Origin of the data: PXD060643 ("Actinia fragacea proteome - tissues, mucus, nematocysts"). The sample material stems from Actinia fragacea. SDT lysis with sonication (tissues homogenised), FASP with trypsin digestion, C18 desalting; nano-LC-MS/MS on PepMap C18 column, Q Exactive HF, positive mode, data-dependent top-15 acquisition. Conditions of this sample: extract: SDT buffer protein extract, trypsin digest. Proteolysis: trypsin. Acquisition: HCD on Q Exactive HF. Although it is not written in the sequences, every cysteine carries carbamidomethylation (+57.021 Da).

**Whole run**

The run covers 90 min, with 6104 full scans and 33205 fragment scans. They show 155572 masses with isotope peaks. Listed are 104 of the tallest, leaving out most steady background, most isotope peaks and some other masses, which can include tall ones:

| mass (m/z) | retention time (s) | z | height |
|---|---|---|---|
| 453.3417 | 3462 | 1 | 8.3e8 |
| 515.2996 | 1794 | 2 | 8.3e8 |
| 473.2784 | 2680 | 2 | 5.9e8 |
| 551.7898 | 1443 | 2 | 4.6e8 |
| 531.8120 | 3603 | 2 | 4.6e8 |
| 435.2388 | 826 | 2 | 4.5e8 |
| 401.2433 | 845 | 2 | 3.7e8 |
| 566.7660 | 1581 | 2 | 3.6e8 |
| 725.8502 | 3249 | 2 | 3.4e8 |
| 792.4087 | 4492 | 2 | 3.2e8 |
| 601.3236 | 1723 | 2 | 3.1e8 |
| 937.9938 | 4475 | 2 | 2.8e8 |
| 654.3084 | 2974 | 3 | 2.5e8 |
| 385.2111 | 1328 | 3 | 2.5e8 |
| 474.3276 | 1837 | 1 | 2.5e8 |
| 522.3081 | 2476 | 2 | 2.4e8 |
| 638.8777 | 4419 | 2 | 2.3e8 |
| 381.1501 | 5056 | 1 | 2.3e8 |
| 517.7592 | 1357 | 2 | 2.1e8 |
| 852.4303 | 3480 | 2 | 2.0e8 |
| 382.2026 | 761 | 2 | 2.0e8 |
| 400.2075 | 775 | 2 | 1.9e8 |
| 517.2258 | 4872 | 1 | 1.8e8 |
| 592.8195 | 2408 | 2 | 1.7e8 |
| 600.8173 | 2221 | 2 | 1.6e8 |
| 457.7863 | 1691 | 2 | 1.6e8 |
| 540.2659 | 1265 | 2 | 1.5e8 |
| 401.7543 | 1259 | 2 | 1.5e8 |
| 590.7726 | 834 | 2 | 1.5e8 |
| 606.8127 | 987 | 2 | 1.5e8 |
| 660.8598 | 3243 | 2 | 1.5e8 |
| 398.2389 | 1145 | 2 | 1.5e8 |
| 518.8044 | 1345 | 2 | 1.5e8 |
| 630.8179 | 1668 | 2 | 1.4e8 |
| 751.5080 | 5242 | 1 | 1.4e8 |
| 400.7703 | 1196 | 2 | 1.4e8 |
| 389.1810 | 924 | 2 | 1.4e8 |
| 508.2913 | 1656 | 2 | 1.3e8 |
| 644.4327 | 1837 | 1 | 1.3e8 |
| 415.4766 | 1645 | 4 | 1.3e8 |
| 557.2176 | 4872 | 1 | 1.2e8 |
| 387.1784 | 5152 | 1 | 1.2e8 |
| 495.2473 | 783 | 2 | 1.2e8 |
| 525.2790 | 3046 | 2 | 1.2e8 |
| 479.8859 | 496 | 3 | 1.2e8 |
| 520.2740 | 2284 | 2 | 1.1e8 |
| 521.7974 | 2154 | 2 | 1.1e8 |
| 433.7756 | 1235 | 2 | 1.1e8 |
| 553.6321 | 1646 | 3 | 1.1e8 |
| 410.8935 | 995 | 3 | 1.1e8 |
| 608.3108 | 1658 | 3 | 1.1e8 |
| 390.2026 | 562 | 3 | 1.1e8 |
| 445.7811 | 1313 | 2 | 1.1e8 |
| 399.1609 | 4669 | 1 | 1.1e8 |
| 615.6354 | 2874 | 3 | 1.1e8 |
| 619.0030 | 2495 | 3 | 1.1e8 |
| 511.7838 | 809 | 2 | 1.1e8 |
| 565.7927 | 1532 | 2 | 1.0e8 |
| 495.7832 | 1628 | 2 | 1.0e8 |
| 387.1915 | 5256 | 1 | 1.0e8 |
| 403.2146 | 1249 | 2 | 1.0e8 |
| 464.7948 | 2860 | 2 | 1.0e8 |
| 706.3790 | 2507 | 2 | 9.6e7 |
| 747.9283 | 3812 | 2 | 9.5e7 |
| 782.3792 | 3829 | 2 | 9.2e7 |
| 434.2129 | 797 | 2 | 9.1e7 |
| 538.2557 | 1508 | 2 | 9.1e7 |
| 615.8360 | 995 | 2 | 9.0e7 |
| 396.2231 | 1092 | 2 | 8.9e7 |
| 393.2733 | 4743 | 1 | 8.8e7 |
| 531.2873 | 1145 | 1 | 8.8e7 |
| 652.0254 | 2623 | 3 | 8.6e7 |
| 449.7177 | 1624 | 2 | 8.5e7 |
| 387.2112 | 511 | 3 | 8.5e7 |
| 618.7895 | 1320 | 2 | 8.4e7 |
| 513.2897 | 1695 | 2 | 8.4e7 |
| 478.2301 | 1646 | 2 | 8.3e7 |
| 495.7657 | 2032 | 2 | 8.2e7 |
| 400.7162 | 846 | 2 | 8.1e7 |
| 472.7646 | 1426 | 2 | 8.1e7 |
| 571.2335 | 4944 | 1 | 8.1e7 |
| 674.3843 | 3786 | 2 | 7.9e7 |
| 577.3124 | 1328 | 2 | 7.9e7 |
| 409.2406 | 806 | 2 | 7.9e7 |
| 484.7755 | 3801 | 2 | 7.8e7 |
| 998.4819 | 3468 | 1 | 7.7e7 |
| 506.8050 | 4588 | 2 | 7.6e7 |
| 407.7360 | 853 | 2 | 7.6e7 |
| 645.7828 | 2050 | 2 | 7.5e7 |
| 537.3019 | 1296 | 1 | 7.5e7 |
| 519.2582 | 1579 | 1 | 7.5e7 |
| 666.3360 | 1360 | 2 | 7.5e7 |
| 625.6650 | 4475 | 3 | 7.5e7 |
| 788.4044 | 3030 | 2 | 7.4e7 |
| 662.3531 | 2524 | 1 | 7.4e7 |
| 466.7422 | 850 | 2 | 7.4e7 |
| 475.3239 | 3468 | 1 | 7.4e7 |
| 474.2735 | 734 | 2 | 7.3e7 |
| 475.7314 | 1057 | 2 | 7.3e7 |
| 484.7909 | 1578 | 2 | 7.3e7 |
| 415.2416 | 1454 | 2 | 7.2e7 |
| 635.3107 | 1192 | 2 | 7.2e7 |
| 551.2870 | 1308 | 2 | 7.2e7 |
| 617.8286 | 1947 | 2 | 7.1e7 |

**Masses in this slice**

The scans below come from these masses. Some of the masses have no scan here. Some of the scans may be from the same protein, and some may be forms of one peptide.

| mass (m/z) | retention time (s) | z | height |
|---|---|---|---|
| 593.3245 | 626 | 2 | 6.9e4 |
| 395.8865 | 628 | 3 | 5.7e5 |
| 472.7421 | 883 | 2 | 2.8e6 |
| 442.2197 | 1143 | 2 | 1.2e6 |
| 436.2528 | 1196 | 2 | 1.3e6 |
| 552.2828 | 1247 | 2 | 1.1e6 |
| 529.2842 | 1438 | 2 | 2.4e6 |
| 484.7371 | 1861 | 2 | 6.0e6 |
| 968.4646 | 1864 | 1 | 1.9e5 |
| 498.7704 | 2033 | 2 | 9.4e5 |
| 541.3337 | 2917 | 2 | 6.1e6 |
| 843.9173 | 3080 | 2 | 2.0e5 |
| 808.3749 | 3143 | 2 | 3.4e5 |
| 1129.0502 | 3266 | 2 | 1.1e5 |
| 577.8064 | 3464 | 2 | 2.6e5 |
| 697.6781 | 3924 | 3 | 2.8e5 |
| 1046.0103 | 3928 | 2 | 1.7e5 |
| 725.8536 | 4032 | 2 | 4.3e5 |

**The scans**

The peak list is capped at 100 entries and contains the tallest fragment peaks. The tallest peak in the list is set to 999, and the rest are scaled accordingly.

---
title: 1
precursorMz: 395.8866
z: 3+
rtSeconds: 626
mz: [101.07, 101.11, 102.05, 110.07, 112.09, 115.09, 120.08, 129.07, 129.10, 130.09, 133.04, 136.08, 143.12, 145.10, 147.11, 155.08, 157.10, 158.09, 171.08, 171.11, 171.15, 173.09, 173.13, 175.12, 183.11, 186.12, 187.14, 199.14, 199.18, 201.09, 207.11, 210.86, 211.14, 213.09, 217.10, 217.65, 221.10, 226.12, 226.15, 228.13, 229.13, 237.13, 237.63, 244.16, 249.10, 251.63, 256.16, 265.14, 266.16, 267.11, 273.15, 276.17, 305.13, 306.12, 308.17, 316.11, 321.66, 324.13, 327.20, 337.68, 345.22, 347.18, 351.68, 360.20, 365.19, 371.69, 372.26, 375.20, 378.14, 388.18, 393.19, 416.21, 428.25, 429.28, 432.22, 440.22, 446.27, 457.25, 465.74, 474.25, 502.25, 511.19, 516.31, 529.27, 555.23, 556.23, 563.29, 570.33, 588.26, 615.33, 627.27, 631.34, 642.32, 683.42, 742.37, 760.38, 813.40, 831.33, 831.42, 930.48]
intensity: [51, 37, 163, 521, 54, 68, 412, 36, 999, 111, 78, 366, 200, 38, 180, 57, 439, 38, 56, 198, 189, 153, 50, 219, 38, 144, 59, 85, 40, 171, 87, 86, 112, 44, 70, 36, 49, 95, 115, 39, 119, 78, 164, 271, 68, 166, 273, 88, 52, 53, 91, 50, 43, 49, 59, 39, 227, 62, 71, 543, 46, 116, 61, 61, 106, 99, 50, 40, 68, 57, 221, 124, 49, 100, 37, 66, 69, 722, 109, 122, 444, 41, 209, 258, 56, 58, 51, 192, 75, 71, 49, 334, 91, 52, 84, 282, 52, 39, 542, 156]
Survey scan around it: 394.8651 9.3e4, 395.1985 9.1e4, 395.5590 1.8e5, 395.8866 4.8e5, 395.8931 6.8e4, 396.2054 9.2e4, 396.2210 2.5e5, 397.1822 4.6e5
Ion assignments: y1 at 147.11, y2 at 244.16, y3 at 372.26, y4 at 429.28, y5 at 516.31, y6 at 631.34, y7 at 760.38, y8 at 831.42, y8^2 at 416.21, y9 at 930.48, y9^2 at 465.74, b2 at 157.10, b3 at 256.16, y1-NH3 at 130.09, y2-H2O at 226.15, y7-H2O at 742.37, y7-H2O^2 at 371.69, y8-H2O at 813.40, a2 at 129.10, int(SGK) at 273.15, int(AED) at 316.11, int(GVVA) at 327.20, int(DSGK) at 388.18, imm(K) at 101.11, imm(E) at 102.05
Suggested sequence: VGVVAEDSGKPK [0.99]

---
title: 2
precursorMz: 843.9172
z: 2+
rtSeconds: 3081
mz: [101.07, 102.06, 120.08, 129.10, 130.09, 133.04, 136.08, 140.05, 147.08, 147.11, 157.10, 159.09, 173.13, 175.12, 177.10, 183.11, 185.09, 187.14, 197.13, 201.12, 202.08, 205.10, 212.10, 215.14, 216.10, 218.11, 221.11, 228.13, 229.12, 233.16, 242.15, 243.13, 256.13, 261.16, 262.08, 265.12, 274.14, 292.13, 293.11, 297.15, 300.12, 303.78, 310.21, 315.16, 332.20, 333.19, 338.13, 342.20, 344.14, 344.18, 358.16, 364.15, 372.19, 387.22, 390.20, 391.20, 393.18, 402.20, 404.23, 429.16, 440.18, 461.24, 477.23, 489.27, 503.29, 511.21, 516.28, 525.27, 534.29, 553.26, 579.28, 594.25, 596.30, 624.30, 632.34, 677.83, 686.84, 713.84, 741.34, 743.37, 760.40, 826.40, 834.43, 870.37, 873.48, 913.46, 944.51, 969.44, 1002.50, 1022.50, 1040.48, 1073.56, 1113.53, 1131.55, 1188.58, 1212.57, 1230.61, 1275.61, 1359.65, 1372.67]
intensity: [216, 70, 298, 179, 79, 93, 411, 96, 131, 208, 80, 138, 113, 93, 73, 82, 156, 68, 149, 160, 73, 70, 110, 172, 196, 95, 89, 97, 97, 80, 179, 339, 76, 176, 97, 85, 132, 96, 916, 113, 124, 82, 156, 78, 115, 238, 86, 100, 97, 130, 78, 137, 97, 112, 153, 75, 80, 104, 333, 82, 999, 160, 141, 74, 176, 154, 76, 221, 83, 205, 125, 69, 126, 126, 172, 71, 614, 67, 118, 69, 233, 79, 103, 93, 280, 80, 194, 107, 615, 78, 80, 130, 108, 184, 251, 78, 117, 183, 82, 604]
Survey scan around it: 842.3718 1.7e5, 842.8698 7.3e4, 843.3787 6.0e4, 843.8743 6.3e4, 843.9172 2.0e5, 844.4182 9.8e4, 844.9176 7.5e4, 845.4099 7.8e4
Ion assignments: y1 at 147.11, y2 at 333.19, y3 at 404.23, y4 at 503.29, y5 at 632.34, y6 at 760.40, y7 at 873.48, y8 at 944.51, y9 at 1073.56, y10 at 1188.58, y11 at 1275.61, y12 at 1372.67, y12^2 at 686.84, b2 at 201.12, b3 at 315.16, y1-H2O at 129.10, y1-NH3 at 130.09, y6-NH3 at 743.37, y12-H2O^2 at 677.83, b2-H2O at 183.11, b3-H2O at 297.15, a2 at 173.13, int(PSD) at 300.12, int(PSDE) at 429.16, imm(Q) at 101.07, imm(E) at 102.06, imm(W) at 159.09
Suggested sequence: ISNPSDEALQEVAWK [0.99]

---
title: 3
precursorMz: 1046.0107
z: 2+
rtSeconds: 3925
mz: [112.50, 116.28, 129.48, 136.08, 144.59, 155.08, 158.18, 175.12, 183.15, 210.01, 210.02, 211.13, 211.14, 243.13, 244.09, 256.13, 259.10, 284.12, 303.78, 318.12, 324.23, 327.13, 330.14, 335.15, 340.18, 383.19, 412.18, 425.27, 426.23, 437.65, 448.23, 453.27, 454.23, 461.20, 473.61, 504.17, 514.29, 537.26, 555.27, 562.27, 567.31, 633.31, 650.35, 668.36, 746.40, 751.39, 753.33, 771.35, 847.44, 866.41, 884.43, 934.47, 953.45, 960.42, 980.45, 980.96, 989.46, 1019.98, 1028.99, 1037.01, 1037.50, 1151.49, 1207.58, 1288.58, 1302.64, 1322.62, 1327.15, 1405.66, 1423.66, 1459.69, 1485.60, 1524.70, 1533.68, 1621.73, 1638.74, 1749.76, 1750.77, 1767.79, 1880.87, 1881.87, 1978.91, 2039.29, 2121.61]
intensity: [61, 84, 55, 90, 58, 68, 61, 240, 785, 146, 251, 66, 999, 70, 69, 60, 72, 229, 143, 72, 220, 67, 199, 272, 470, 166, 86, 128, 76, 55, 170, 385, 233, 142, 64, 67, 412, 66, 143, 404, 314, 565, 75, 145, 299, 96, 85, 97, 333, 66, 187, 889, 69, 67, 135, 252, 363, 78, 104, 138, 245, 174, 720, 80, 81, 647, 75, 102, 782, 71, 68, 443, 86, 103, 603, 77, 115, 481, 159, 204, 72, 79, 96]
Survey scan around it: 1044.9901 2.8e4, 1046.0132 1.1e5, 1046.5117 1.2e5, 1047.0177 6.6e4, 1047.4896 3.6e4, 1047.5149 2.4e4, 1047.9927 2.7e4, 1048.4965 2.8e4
Ion assignments: y1 at 175.12, y2 at 335.15, y3 at 448.23, y4 at 562.27, y5 at 633.31, y6 at 746.40, y7 at 847.44, y8 at 934.47, y10 at 1207.58, y11 at 1322.62, y12 at 1423.66, y13 at 1524.70, y14 at 1638.74, y15 at 1767.79, y16 at 1880.87, y17^2 at 989.46, b2 at 211.14, b3 at 324.23, b4 at 453.27, b5 at 567.31, b6 at 668.36, b8 at 884.43, y2-NH3 at 318.12, y12-H2O at 1405.66, y14-NH3 at 1621.73, y15-NH3 at 1750.77, y17-NH3^2 at 980.96, b6-H2O at 650.35, b7-H2O at 751.39, a2 at 183.15, a4 at 425.27, prec-H2O^2 at 1037.01, prec-NH3^2 at 1037.50, int(IE) at 243.13, int(EN) at 244.09, int(PIE) at 340.18, int(PIEN) at 454.23, int(PIENT) at 555.27, y16+i at 1881.87
Suggested sequence: LPIENTTDCLSTLANLCR [0.99]

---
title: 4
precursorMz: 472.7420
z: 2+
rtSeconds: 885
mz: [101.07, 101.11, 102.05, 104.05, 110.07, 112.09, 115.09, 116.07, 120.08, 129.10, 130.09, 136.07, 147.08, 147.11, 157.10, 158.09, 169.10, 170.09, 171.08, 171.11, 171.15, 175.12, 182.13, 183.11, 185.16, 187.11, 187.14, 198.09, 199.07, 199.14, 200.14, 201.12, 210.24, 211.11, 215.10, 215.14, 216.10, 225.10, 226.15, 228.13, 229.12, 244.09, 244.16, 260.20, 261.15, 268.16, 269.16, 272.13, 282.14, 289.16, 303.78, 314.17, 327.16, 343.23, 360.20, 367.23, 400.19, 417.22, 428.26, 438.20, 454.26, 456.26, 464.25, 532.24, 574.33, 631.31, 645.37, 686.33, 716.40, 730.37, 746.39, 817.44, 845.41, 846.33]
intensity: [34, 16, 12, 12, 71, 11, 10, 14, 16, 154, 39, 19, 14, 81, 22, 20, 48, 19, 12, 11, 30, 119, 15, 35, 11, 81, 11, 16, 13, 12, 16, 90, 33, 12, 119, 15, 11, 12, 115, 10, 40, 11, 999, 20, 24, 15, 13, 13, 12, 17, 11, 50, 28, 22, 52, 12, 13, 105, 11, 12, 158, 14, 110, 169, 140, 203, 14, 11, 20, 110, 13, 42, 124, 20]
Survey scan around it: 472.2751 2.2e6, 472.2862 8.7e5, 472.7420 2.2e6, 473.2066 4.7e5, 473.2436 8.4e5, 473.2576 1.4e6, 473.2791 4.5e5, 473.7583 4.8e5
Ion assignments: y1 at 175.12, y2 at 289.16, y3 at 417.22, y4 at 532.24, y5 at 631.31, y7 at 845.41, b2 at 215.10, b3 at 314.17, y1-NH3 at 158.09, y2-NH3 at 272.13, y3-NH3 at 400.19, a2 at 187.11, imm(Q) at 101.07, imm(R-NH3) at 112.09
Suggested sequence: VDVVDQNR [0.99]

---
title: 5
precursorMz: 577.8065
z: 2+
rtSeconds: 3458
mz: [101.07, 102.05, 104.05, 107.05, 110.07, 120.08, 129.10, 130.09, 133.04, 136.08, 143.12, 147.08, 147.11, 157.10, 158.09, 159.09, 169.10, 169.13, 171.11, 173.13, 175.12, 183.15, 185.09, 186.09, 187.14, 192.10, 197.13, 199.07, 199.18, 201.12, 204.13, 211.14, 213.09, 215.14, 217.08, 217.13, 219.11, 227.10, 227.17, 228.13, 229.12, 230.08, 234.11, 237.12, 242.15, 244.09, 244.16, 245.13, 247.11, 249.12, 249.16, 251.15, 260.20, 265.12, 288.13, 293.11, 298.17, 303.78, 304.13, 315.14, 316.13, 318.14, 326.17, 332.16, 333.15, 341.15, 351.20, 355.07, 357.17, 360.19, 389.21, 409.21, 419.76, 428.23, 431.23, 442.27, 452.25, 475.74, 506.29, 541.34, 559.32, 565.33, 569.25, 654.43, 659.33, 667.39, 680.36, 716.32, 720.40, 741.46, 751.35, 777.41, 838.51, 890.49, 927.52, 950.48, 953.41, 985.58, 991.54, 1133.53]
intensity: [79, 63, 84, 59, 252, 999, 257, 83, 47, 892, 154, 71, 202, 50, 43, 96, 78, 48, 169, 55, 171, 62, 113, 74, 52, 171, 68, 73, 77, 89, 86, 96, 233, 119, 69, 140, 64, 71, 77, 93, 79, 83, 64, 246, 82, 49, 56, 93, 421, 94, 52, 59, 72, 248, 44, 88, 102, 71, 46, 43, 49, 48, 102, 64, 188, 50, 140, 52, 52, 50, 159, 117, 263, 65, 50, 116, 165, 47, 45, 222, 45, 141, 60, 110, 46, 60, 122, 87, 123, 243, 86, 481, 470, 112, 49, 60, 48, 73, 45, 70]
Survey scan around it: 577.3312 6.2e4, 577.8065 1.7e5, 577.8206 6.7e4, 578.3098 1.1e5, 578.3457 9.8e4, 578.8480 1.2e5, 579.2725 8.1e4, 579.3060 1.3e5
Ion assignments: no ion series assigned
Suggested sequence: no reliable match

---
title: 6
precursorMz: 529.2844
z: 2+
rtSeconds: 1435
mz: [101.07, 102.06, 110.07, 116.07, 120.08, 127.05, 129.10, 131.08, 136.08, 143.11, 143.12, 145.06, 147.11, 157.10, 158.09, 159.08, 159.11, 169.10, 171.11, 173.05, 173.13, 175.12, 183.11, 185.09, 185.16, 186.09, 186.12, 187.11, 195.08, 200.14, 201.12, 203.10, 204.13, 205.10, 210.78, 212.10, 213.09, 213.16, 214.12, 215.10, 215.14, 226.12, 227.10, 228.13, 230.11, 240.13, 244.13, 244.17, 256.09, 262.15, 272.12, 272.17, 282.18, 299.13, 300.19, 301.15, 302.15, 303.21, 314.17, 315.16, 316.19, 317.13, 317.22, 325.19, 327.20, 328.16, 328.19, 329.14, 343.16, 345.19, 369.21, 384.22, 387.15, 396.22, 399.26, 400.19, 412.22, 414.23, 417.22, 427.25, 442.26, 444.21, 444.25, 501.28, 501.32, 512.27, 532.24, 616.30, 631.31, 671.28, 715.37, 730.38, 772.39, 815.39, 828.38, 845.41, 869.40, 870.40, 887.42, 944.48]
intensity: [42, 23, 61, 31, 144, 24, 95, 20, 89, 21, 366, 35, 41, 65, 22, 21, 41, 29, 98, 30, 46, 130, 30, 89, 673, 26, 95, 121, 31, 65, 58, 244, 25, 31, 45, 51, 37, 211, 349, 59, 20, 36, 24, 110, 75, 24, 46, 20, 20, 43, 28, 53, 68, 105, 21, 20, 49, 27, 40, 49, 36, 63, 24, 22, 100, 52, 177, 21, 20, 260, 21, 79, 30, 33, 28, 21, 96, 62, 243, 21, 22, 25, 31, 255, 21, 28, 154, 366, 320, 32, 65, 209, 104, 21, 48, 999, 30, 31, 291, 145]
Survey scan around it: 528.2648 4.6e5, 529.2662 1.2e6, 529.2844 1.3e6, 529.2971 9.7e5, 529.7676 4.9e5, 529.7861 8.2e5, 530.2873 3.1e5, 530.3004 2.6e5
Compared with scan 4, the neutral mass is about 113.08 Da heavier. Recurring here: that scan's y1, y3, y4, y5 and y7. Shifted by that mass: scan 4's b2 to 328.19 (b3 here), b3 to 427.25 (b4 here).
Ion assignments: y1 at 175.12, y3 at 417.22, y4 at 532.24, y5 at 631.31, y6 at 730.38, y7 at 845.41, y8 at 944.48, b2 at 213.16, b3 at 328.19, b4 at 427.25, y1-NH3 at 158.09, y3-NH3 at 400.19, y7-NH3 at 828.38, a2 at 185.16, a3 at 300.19, a4 at 399.26, int(VDV) at 314.17, int(VDQ) at 343.16, imm(Q) at 101.07
Suggested sequence: IVDVVDQNR [0.99]

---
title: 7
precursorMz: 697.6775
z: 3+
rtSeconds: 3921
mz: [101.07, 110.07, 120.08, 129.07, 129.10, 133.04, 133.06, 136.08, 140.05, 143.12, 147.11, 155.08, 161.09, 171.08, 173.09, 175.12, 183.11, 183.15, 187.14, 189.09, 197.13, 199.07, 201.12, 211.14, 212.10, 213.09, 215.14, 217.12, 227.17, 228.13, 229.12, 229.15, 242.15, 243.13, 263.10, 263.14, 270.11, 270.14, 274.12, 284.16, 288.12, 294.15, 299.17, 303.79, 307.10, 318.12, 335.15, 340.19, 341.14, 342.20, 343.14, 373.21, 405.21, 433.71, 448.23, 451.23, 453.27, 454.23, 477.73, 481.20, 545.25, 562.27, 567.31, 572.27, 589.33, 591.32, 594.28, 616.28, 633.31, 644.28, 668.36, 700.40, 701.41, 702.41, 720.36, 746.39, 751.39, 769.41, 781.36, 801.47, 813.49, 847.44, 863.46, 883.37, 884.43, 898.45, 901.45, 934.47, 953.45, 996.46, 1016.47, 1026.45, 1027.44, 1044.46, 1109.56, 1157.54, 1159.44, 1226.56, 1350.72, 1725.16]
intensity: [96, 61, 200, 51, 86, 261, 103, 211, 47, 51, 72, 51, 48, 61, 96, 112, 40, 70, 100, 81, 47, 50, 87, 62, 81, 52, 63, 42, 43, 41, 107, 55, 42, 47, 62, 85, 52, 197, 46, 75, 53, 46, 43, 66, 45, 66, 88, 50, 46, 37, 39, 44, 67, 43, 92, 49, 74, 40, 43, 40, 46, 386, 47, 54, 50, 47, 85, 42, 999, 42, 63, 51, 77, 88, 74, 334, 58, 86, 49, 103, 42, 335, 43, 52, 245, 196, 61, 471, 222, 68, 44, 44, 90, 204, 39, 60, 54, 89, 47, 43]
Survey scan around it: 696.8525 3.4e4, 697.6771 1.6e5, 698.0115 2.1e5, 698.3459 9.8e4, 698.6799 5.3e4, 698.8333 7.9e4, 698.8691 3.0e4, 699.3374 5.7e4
Same neutral mass as scan 3, at another charge and at about the same time. Recurring here: scan 3's y1, y2, y3, y4, y5, y6, y7 and y8.
Ion assignments: y1 at 175.12, y2 at 335.15, y3 at 448.23, y4 at 562.27, y5 at 633.31, y6 at 746.39, y7 at 847.44, y8 at 934.47, b2 at 211.14, b4 at 453.27, b5 at 567.31, b6 at 668.36, b7 at 769.41, b8 at 884.43, b9 at 1044.46, b10 at 1157.54, y2-NH3 at 318.12, y4-NH3 at 545.25, y5-NH3 at 616.28, b7-H2O at 751.39, b9-H2O at 1026.45, b9-NH3 at 1027.44, b11-H2O at 1226.56, a2 at 183.15, a9 at 1016.47, int(ST-CO) at 161.09, int(ST-H2O) at 171.08, int(LS-H2O) at 183.11, int(TL-CO) at 187.14, int(ST) at 189.09, int(TL-H2O) at 197.13, int(LS) at 201.12, int(TL) at 215.14, int(NL) at 228.13, int(IE) at 243.13, int(CL) at 274.12, int(LAN) at 299.17, int(PIE) at 340.19, int(STLA) at 373.21, int(PIEN) at 454.23, imm(C(cam)) at 133.04
Suggested sequence: LPIENTTDCLSTLANLCR [0.99]

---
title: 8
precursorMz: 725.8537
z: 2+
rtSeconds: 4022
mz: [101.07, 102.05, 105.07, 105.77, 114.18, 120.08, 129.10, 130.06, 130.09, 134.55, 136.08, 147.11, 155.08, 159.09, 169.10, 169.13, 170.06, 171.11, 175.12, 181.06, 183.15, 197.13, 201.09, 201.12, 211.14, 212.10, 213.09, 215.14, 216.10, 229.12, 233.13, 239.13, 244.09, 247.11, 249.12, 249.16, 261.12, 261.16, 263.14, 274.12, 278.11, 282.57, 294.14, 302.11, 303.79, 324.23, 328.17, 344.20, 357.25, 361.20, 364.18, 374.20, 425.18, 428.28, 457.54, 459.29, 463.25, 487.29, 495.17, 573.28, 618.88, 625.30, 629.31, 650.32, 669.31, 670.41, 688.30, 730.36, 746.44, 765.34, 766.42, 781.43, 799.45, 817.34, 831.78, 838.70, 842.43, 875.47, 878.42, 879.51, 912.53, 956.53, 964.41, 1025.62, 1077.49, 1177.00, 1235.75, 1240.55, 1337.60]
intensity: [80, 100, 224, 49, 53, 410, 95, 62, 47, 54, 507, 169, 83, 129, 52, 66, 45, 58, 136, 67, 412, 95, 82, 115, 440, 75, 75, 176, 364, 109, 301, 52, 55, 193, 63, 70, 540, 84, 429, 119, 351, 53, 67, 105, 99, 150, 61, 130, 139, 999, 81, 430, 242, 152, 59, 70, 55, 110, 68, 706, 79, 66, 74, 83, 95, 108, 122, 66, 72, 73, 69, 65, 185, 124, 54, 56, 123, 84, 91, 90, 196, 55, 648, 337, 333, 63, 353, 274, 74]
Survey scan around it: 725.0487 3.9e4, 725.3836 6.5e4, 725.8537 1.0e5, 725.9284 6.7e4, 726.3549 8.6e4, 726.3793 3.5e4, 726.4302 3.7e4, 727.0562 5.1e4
Ion assignments: y1 at 175.12, y2 at 361.20, y4 at 573.28, y5 at 688.30, y6 at 817.34, y7 at 964.41, y8 at 1077.49, y9 at 1240.55, y10 at 1337.60, y10^2 at 669.31, b2 at 211.14, b3 at 374.20, b4 at 487.29, b7 at 878.42, a2 at 183.15, a4 at 459.29, int(DP) at 213.09, int(PY-CO) at 233.13, int(PY) at 261.12, int(IF) at 261.16, int(DW-CO) at 274.12, int(DW) at 302.11, int(PYIFE) at 650.32, int(PYIFED) at 765.34, imm(E) at 102.05, imm(F) at 120.08, imm(Y) at 136.08, imm(W) at 159.09
Suggested sequence: IPYIFEDPDWR [0.99]

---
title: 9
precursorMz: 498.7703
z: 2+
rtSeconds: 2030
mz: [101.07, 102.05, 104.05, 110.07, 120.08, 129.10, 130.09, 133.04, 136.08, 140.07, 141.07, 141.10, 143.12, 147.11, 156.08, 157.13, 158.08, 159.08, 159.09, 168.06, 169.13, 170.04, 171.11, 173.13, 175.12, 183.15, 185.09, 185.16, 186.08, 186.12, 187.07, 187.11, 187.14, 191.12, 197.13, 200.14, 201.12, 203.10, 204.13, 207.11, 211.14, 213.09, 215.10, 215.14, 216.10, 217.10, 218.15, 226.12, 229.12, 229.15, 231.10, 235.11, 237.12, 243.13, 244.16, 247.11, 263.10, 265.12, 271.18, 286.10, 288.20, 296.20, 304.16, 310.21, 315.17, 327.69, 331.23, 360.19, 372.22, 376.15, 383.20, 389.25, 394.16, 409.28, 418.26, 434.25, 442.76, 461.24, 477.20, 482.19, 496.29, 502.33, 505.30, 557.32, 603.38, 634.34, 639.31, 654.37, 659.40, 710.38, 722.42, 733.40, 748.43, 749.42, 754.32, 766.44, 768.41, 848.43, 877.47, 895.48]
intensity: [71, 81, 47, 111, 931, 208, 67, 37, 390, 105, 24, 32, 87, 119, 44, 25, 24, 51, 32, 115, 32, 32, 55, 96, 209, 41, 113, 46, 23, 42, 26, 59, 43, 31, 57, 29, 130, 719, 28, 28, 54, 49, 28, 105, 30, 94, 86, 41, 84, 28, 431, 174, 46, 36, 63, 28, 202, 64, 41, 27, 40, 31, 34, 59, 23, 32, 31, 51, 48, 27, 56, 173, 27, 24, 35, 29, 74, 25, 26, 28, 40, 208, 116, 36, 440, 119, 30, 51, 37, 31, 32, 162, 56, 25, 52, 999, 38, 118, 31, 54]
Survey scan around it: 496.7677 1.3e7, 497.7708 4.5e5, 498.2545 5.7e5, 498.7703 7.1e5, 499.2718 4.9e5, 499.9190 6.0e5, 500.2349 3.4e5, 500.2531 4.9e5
Ion assignments: y1 at 175.12, y2 at 288.20, y3 at 389.25, y4 at 502.33, y5 at 603.38, y6 at 766.44, y7 at 895.48, b2 at 231.10, b3 at 394.16, y2-NH3 at 271.18, y3-NH3 at 372.22, y6-H2O at 748.43, y6-NH3 at 749.42, y7-H2O at 877.47, b2-H2O at 213.09, b3-H2O at 376.15, b4-H2O at 477.20, a2 at 203.10, int(TI-CO) at 187.14, int(TI-H2O) at 197.13, int(TI) at 215.14, int(YT-CO) at 237.12, int(YT-H2O) at 247.11, int(YT) at 265.12, imm(E) at 102.05, imm(Y) at 136.08
Suggested sequence: TEYTITIR [0.99]

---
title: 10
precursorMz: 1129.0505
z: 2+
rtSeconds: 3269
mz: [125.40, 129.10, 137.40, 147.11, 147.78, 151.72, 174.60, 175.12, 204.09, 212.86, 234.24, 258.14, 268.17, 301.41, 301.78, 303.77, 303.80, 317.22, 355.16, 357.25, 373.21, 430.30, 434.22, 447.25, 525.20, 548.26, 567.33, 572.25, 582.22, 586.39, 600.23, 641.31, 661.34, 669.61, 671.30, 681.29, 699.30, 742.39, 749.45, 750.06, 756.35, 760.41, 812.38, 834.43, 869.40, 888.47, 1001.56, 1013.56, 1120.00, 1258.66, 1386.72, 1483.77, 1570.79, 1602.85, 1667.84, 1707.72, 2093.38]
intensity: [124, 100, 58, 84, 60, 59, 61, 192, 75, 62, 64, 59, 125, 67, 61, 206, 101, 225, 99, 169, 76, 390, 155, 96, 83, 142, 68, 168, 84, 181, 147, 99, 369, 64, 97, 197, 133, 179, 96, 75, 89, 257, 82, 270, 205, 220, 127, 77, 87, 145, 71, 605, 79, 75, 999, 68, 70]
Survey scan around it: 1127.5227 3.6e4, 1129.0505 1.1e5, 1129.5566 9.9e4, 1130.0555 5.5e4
Ion assignments: y1 at 175.12, y3 at 434.22, y4 at 548.26, y5 at 661.34, y6 at 760.41, y7 at 888.47, y8 at 1001.56, y10 at 1258.66, y11 at 1386.72, y12 at 1483.77, y12^2 at 742.39, y13 at 1570.79, y14 at 1667.84, y14^2 at 834.43, b4 at 373.21, b3-H2O at 268.17, b6-H2O at 572.25, int(LSG) at 258.14, int(PQE) at 355.16
Suggested sequence: ATLSGCPSPQEQLQVLNCVR [0.99]

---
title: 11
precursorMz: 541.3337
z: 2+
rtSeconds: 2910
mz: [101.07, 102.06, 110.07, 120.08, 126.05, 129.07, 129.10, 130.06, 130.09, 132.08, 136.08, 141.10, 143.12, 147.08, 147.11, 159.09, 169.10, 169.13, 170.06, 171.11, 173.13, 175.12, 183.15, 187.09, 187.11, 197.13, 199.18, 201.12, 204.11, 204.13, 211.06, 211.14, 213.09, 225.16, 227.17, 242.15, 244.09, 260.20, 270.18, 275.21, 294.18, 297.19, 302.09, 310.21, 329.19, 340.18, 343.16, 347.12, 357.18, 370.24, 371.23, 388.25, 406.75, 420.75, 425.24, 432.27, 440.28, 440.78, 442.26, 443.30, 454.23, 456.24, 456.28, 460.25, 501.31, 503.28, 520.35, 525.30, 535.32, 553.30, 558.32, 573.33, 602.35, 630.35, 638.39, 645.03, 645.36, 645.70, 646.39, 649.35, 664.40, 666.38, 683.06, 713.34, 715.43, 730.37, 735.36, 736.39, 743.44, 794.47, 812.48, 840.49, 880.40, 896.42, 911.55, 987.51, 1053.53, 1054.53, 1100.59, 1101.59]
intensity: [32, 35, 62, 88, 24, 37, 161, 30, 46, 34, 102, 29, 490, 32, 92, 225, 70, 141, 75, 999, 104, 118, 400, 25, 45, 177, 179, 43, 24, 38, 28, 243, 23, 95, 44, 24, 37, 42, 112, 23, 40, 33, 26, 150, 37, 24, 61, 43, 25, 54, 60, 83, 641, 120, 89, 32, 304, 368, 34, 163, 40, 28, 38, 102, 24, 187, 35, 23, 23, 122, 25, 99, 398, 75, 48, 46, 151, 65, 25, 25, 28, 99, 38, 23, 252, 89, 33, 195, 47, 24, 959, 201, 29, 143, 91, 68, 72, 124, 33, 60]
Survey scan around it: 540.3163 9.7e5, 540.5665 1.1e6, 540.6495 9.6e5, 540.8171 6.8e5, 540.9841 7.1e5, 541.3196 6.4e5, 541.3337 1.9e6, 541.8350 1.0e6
Ion assignments: y1 at 147.11, y2 at 260.20, y3 at 388.25, y4 at 503.28, y5 at 602.35, y6 at 715.43, y7 at 812.48, y7^2 at 406.75, y8 at 911.55, y8^2 at 456.28, b2 at 171.11, b3 at 270.18, y1-H2O at 129.10, y1-NH3 at 130.09, y3-H2O at 370.24, y3-NH3 at 371.23, y7-H2O at 794.47, a2 at 143.12, int(VP-CO) at 169.13, int(PL-CO) at 183.15, int(VP) at 197.13, int(PL) at 211.14, int(QL) at 242.15, int(DQ) at 244.09, int(VPL) at 310.21, int(VDQ) at 343.16, int(DQL) at 357.18, int(PLVD) at 425.24, int(LVDQ) at 456.24, int(PLVDQ) at 553.30, int(PLVDQL) at 666.38, imm(Q) at 101.07
Suggested sequence: AVVPLVDQLK [0.99]

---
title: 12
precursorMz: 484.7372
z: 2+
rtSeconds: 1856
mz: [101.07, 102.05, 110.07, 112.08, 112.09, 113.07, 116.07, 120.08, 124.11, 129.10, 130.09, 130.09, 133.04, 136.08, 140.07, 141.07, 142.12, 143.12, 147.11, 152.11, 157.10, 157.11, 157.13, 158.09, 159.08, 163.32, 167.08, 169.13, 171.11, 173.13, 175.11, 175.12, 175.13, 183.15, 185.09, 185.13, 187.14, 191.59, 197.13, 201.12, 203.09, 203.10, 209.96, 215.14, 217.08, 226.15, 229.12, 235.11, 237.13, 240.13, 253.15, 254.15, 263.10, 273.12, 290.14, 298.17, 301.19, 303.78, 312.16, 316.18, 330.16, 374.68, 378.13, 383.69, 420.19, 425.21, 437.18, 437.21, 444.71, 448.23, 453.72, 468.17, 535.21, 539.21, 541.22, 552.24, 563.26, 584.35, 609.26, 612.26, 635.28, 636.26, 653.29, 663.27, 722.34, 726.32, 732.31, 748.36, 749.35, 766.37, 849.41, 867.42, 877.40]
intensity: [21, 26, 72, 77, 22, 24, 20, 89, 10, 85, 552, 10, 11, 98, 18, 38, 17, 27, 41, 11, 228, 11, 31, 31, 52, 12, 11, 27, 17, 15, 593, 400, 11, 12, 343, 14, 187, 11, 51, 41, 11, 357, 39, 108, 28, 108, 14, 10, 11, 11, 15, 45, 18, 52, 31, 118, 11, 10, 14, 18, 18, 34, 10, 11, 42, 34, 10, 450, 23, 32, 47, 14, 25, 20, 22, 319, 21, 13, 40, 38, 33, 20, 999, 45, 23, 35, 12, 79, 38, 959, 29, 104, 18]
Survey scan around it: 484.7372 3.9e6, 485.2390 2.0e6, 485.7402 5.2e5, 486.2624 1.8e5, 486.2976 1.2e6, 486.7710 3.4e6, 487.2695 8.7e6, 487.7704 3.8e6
Ion assignments: y1 at 175.12, y2 at 290.14, y3 at 437.21, y4 at 552.24, y5 at 653.29, y6 at 766.37, y6^2 at 383.69, y7 at 867.42, b2 at 203.10, b3 at 316.18, y1-H2O at 157.11, y1-NH3 at 158.09, y2-NH3 at 273.12, y3-NH3 at 420.19, y4-NH3 at 535.21, y5-H2O at 635.28, y5-NH3 at 636.26, y6-H2O at 748.36, y6-NH3 at 749.35, y6-H2O^2 at 374.68, y7-H2O at 849.41, y7-H2O^2 at 425.21, b2-H2O at 185.09, b3-H2O at 298.17, a2 at 175.11, int(TL-CO) at 187.14, int(TL-H2O) at 197.13, int(TL) at 215.14, int(TD) at 217.08, int(DF-CO) at 235.11, int(DF) at 263.10, int(LTD-H2O) at 312.16, int(LTD) at 330.16, int(DFD) at 378.13, imm(R-NH3) at 112.09, imm(F) at 120.08
Suggested sequence: TTLTDFDR [0.99]

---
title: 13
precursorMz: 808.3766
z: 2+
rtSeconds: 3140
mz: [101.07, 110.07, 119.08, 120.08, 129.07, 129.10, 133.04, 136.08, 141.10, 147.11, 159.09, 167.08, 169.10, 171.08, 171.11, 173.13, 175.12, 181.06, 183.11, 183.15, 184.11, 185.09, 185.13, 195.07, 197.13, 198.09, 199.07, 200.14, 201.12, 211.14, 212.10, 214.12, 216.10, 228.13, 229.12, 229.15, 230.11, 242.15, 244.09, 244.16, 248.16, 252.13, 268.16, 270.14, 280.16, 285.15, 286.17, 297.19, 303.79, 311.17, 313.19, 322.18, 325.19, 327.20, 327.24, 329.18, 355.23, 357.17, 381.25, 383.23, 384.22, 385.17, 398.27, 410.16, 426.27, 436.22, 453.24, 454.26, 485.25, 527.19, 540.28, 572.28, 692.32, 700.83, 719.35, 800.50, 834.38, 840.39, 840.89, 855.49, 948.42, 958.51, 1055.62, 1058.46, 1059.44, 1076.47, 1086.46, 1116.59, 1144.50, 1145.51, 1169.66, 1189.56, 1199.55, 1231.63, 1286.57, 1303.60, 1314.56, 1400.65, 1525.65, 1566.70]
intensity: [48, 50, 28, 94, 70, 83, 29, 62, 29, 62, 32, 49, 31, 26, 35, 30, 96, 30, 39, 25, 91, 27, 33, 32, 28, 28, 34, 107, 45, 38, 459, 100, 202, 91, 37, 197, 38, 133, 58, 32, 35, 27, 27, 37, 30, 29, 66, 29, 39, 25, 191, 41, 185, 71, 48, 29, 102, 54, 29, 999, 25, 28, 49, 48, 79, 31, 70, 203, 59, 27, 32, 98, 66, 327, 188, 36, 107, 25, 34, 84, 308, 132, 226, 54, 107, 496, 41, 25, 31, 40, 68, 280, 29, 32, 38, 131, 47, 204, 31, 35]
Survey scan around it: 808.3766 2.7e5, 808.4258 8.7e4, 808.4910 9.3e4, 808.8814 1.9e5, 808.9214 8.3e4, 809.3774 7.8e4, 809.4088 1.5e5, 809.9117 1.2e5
Ion assignments: y1 at 175.12, y2 at 322.18, y3 at 485.25, y4 at 572.28, y5 at 719.35, y6 at 834.38, y7 at 948.42, y8 at 1076.47, y9 at 1189.56, y10 at 1303.60, y11 at 1400.65, y11^2 at 700.83, b2 at 216.10, b5 at 540.28, y8-H2O at 1058.46, y8-NH3 at 1059.44, y10-NH3 at 1286.57, y11-NH3^2 at 692.32, b2-H2O at 198.09, b2-NH3 at 199.07, b4-NH3 at 410.16, a3 at 285.15, int(PNI) at 325.19, int(PNIQ) at 453.24, imm(Q) at 101.07, imm(F) at 120.08, imm(Y) at 136.08
Suggested sequence: TNPNIQNDFSYFR [0.99]

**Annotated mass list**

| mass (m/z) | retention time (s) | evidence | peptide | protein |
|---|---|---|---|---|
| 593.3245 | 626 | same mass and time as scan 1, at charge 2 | VGVVAEDSGKPK | Protocadherin-like protein (A0A6P8J133) |
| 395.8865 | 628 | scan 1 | VGVVAEDSGKPK | Protocadherin-like protein (A0A6P8J133) |
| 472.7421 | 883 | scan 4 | VDVVDQNR | Large ribosomal subunit protein eL14 (A0A6P8I8S8) |
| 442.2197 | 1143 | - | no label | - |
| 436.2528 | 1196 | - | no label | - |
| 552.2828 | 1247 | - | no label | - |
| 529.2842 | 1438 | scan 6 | IVDVVDQNR | Large ribosomal subunit protein eL14 (A0A6P8I8S8) |
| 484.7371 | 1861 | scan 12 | TTLTDFDR | Large ribosomal subunit protein eL14 (A0A6P8I8S8) |
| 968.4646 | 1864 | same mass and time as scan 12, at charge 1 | TTLTDFDR | Large ribosomal subunit protein eL14 (A0A6P8I8S8) |
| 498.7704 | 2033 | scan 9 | TEYTITIR | Protocadherin-like protein (A0A6P8J133) |
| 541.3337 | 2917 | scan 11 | AVVPLVDQLK | Protein FAM49B-like (A0A6P8I001) |
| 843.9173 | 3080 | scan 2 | ISNPSDEALQEVAWK | Protein FAM49B-like (A0A6P8I001) |
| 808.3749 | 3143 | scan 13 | TNPNIQNDFSYFR | Protein FAM49B-like (A0A6P8I001) |
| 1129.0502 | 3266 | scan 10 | ATLSGCPSPQEQLQVLNCVR | Protein HID1-like (A0A6P8J5J1) |
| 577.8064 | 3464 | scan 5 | no label | - |
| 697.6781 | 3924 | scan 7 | LPIENTTDCLSTLANLCR | Protein FAM49B-like (A0A6P8I001) |
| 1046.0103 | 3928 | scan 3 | LPIENTTDCLSTLANLCR | Protein FAM49B-like (A0A6P8I001) |
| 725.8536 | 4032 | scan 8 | IPYIFEDPDWR | Protein HID1-like (A0A6P8J5J1) |

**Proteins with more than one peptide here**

- Scans 1 and 9: 2 peptides of Protocadherin-like protein (LOC116305706, A0A6P8J133, Actinia tenebrosa). These scans cover residues 2181-2188 and 3265-3276 of its 4473 residues.
- Scans 2, 3, 7, 11 and 13: 4 peptides of Protein FAM49B-like (LOC116296881, A0A6P8I001, Actinia tenebrosa). These scans cover residues 68-92, 149-161 and 215-232 of its 324 residues.
- Scans 4, 6 and 12: 3 peptides of Large ribosomal subunit protein eL14 (LOC116297418, A0A6P8I8S8, Actinia tenebrosa). These scans cover residues 27-35 and 102-109 of its 136 residues.
- Scans 8 and 10: 2 peptides of Protein HID1-like (LOC116308631, A0A6P8J5J1, Actinia tenebrosa). These scans cover residues 80-99 and 105-115 of its 771 residues.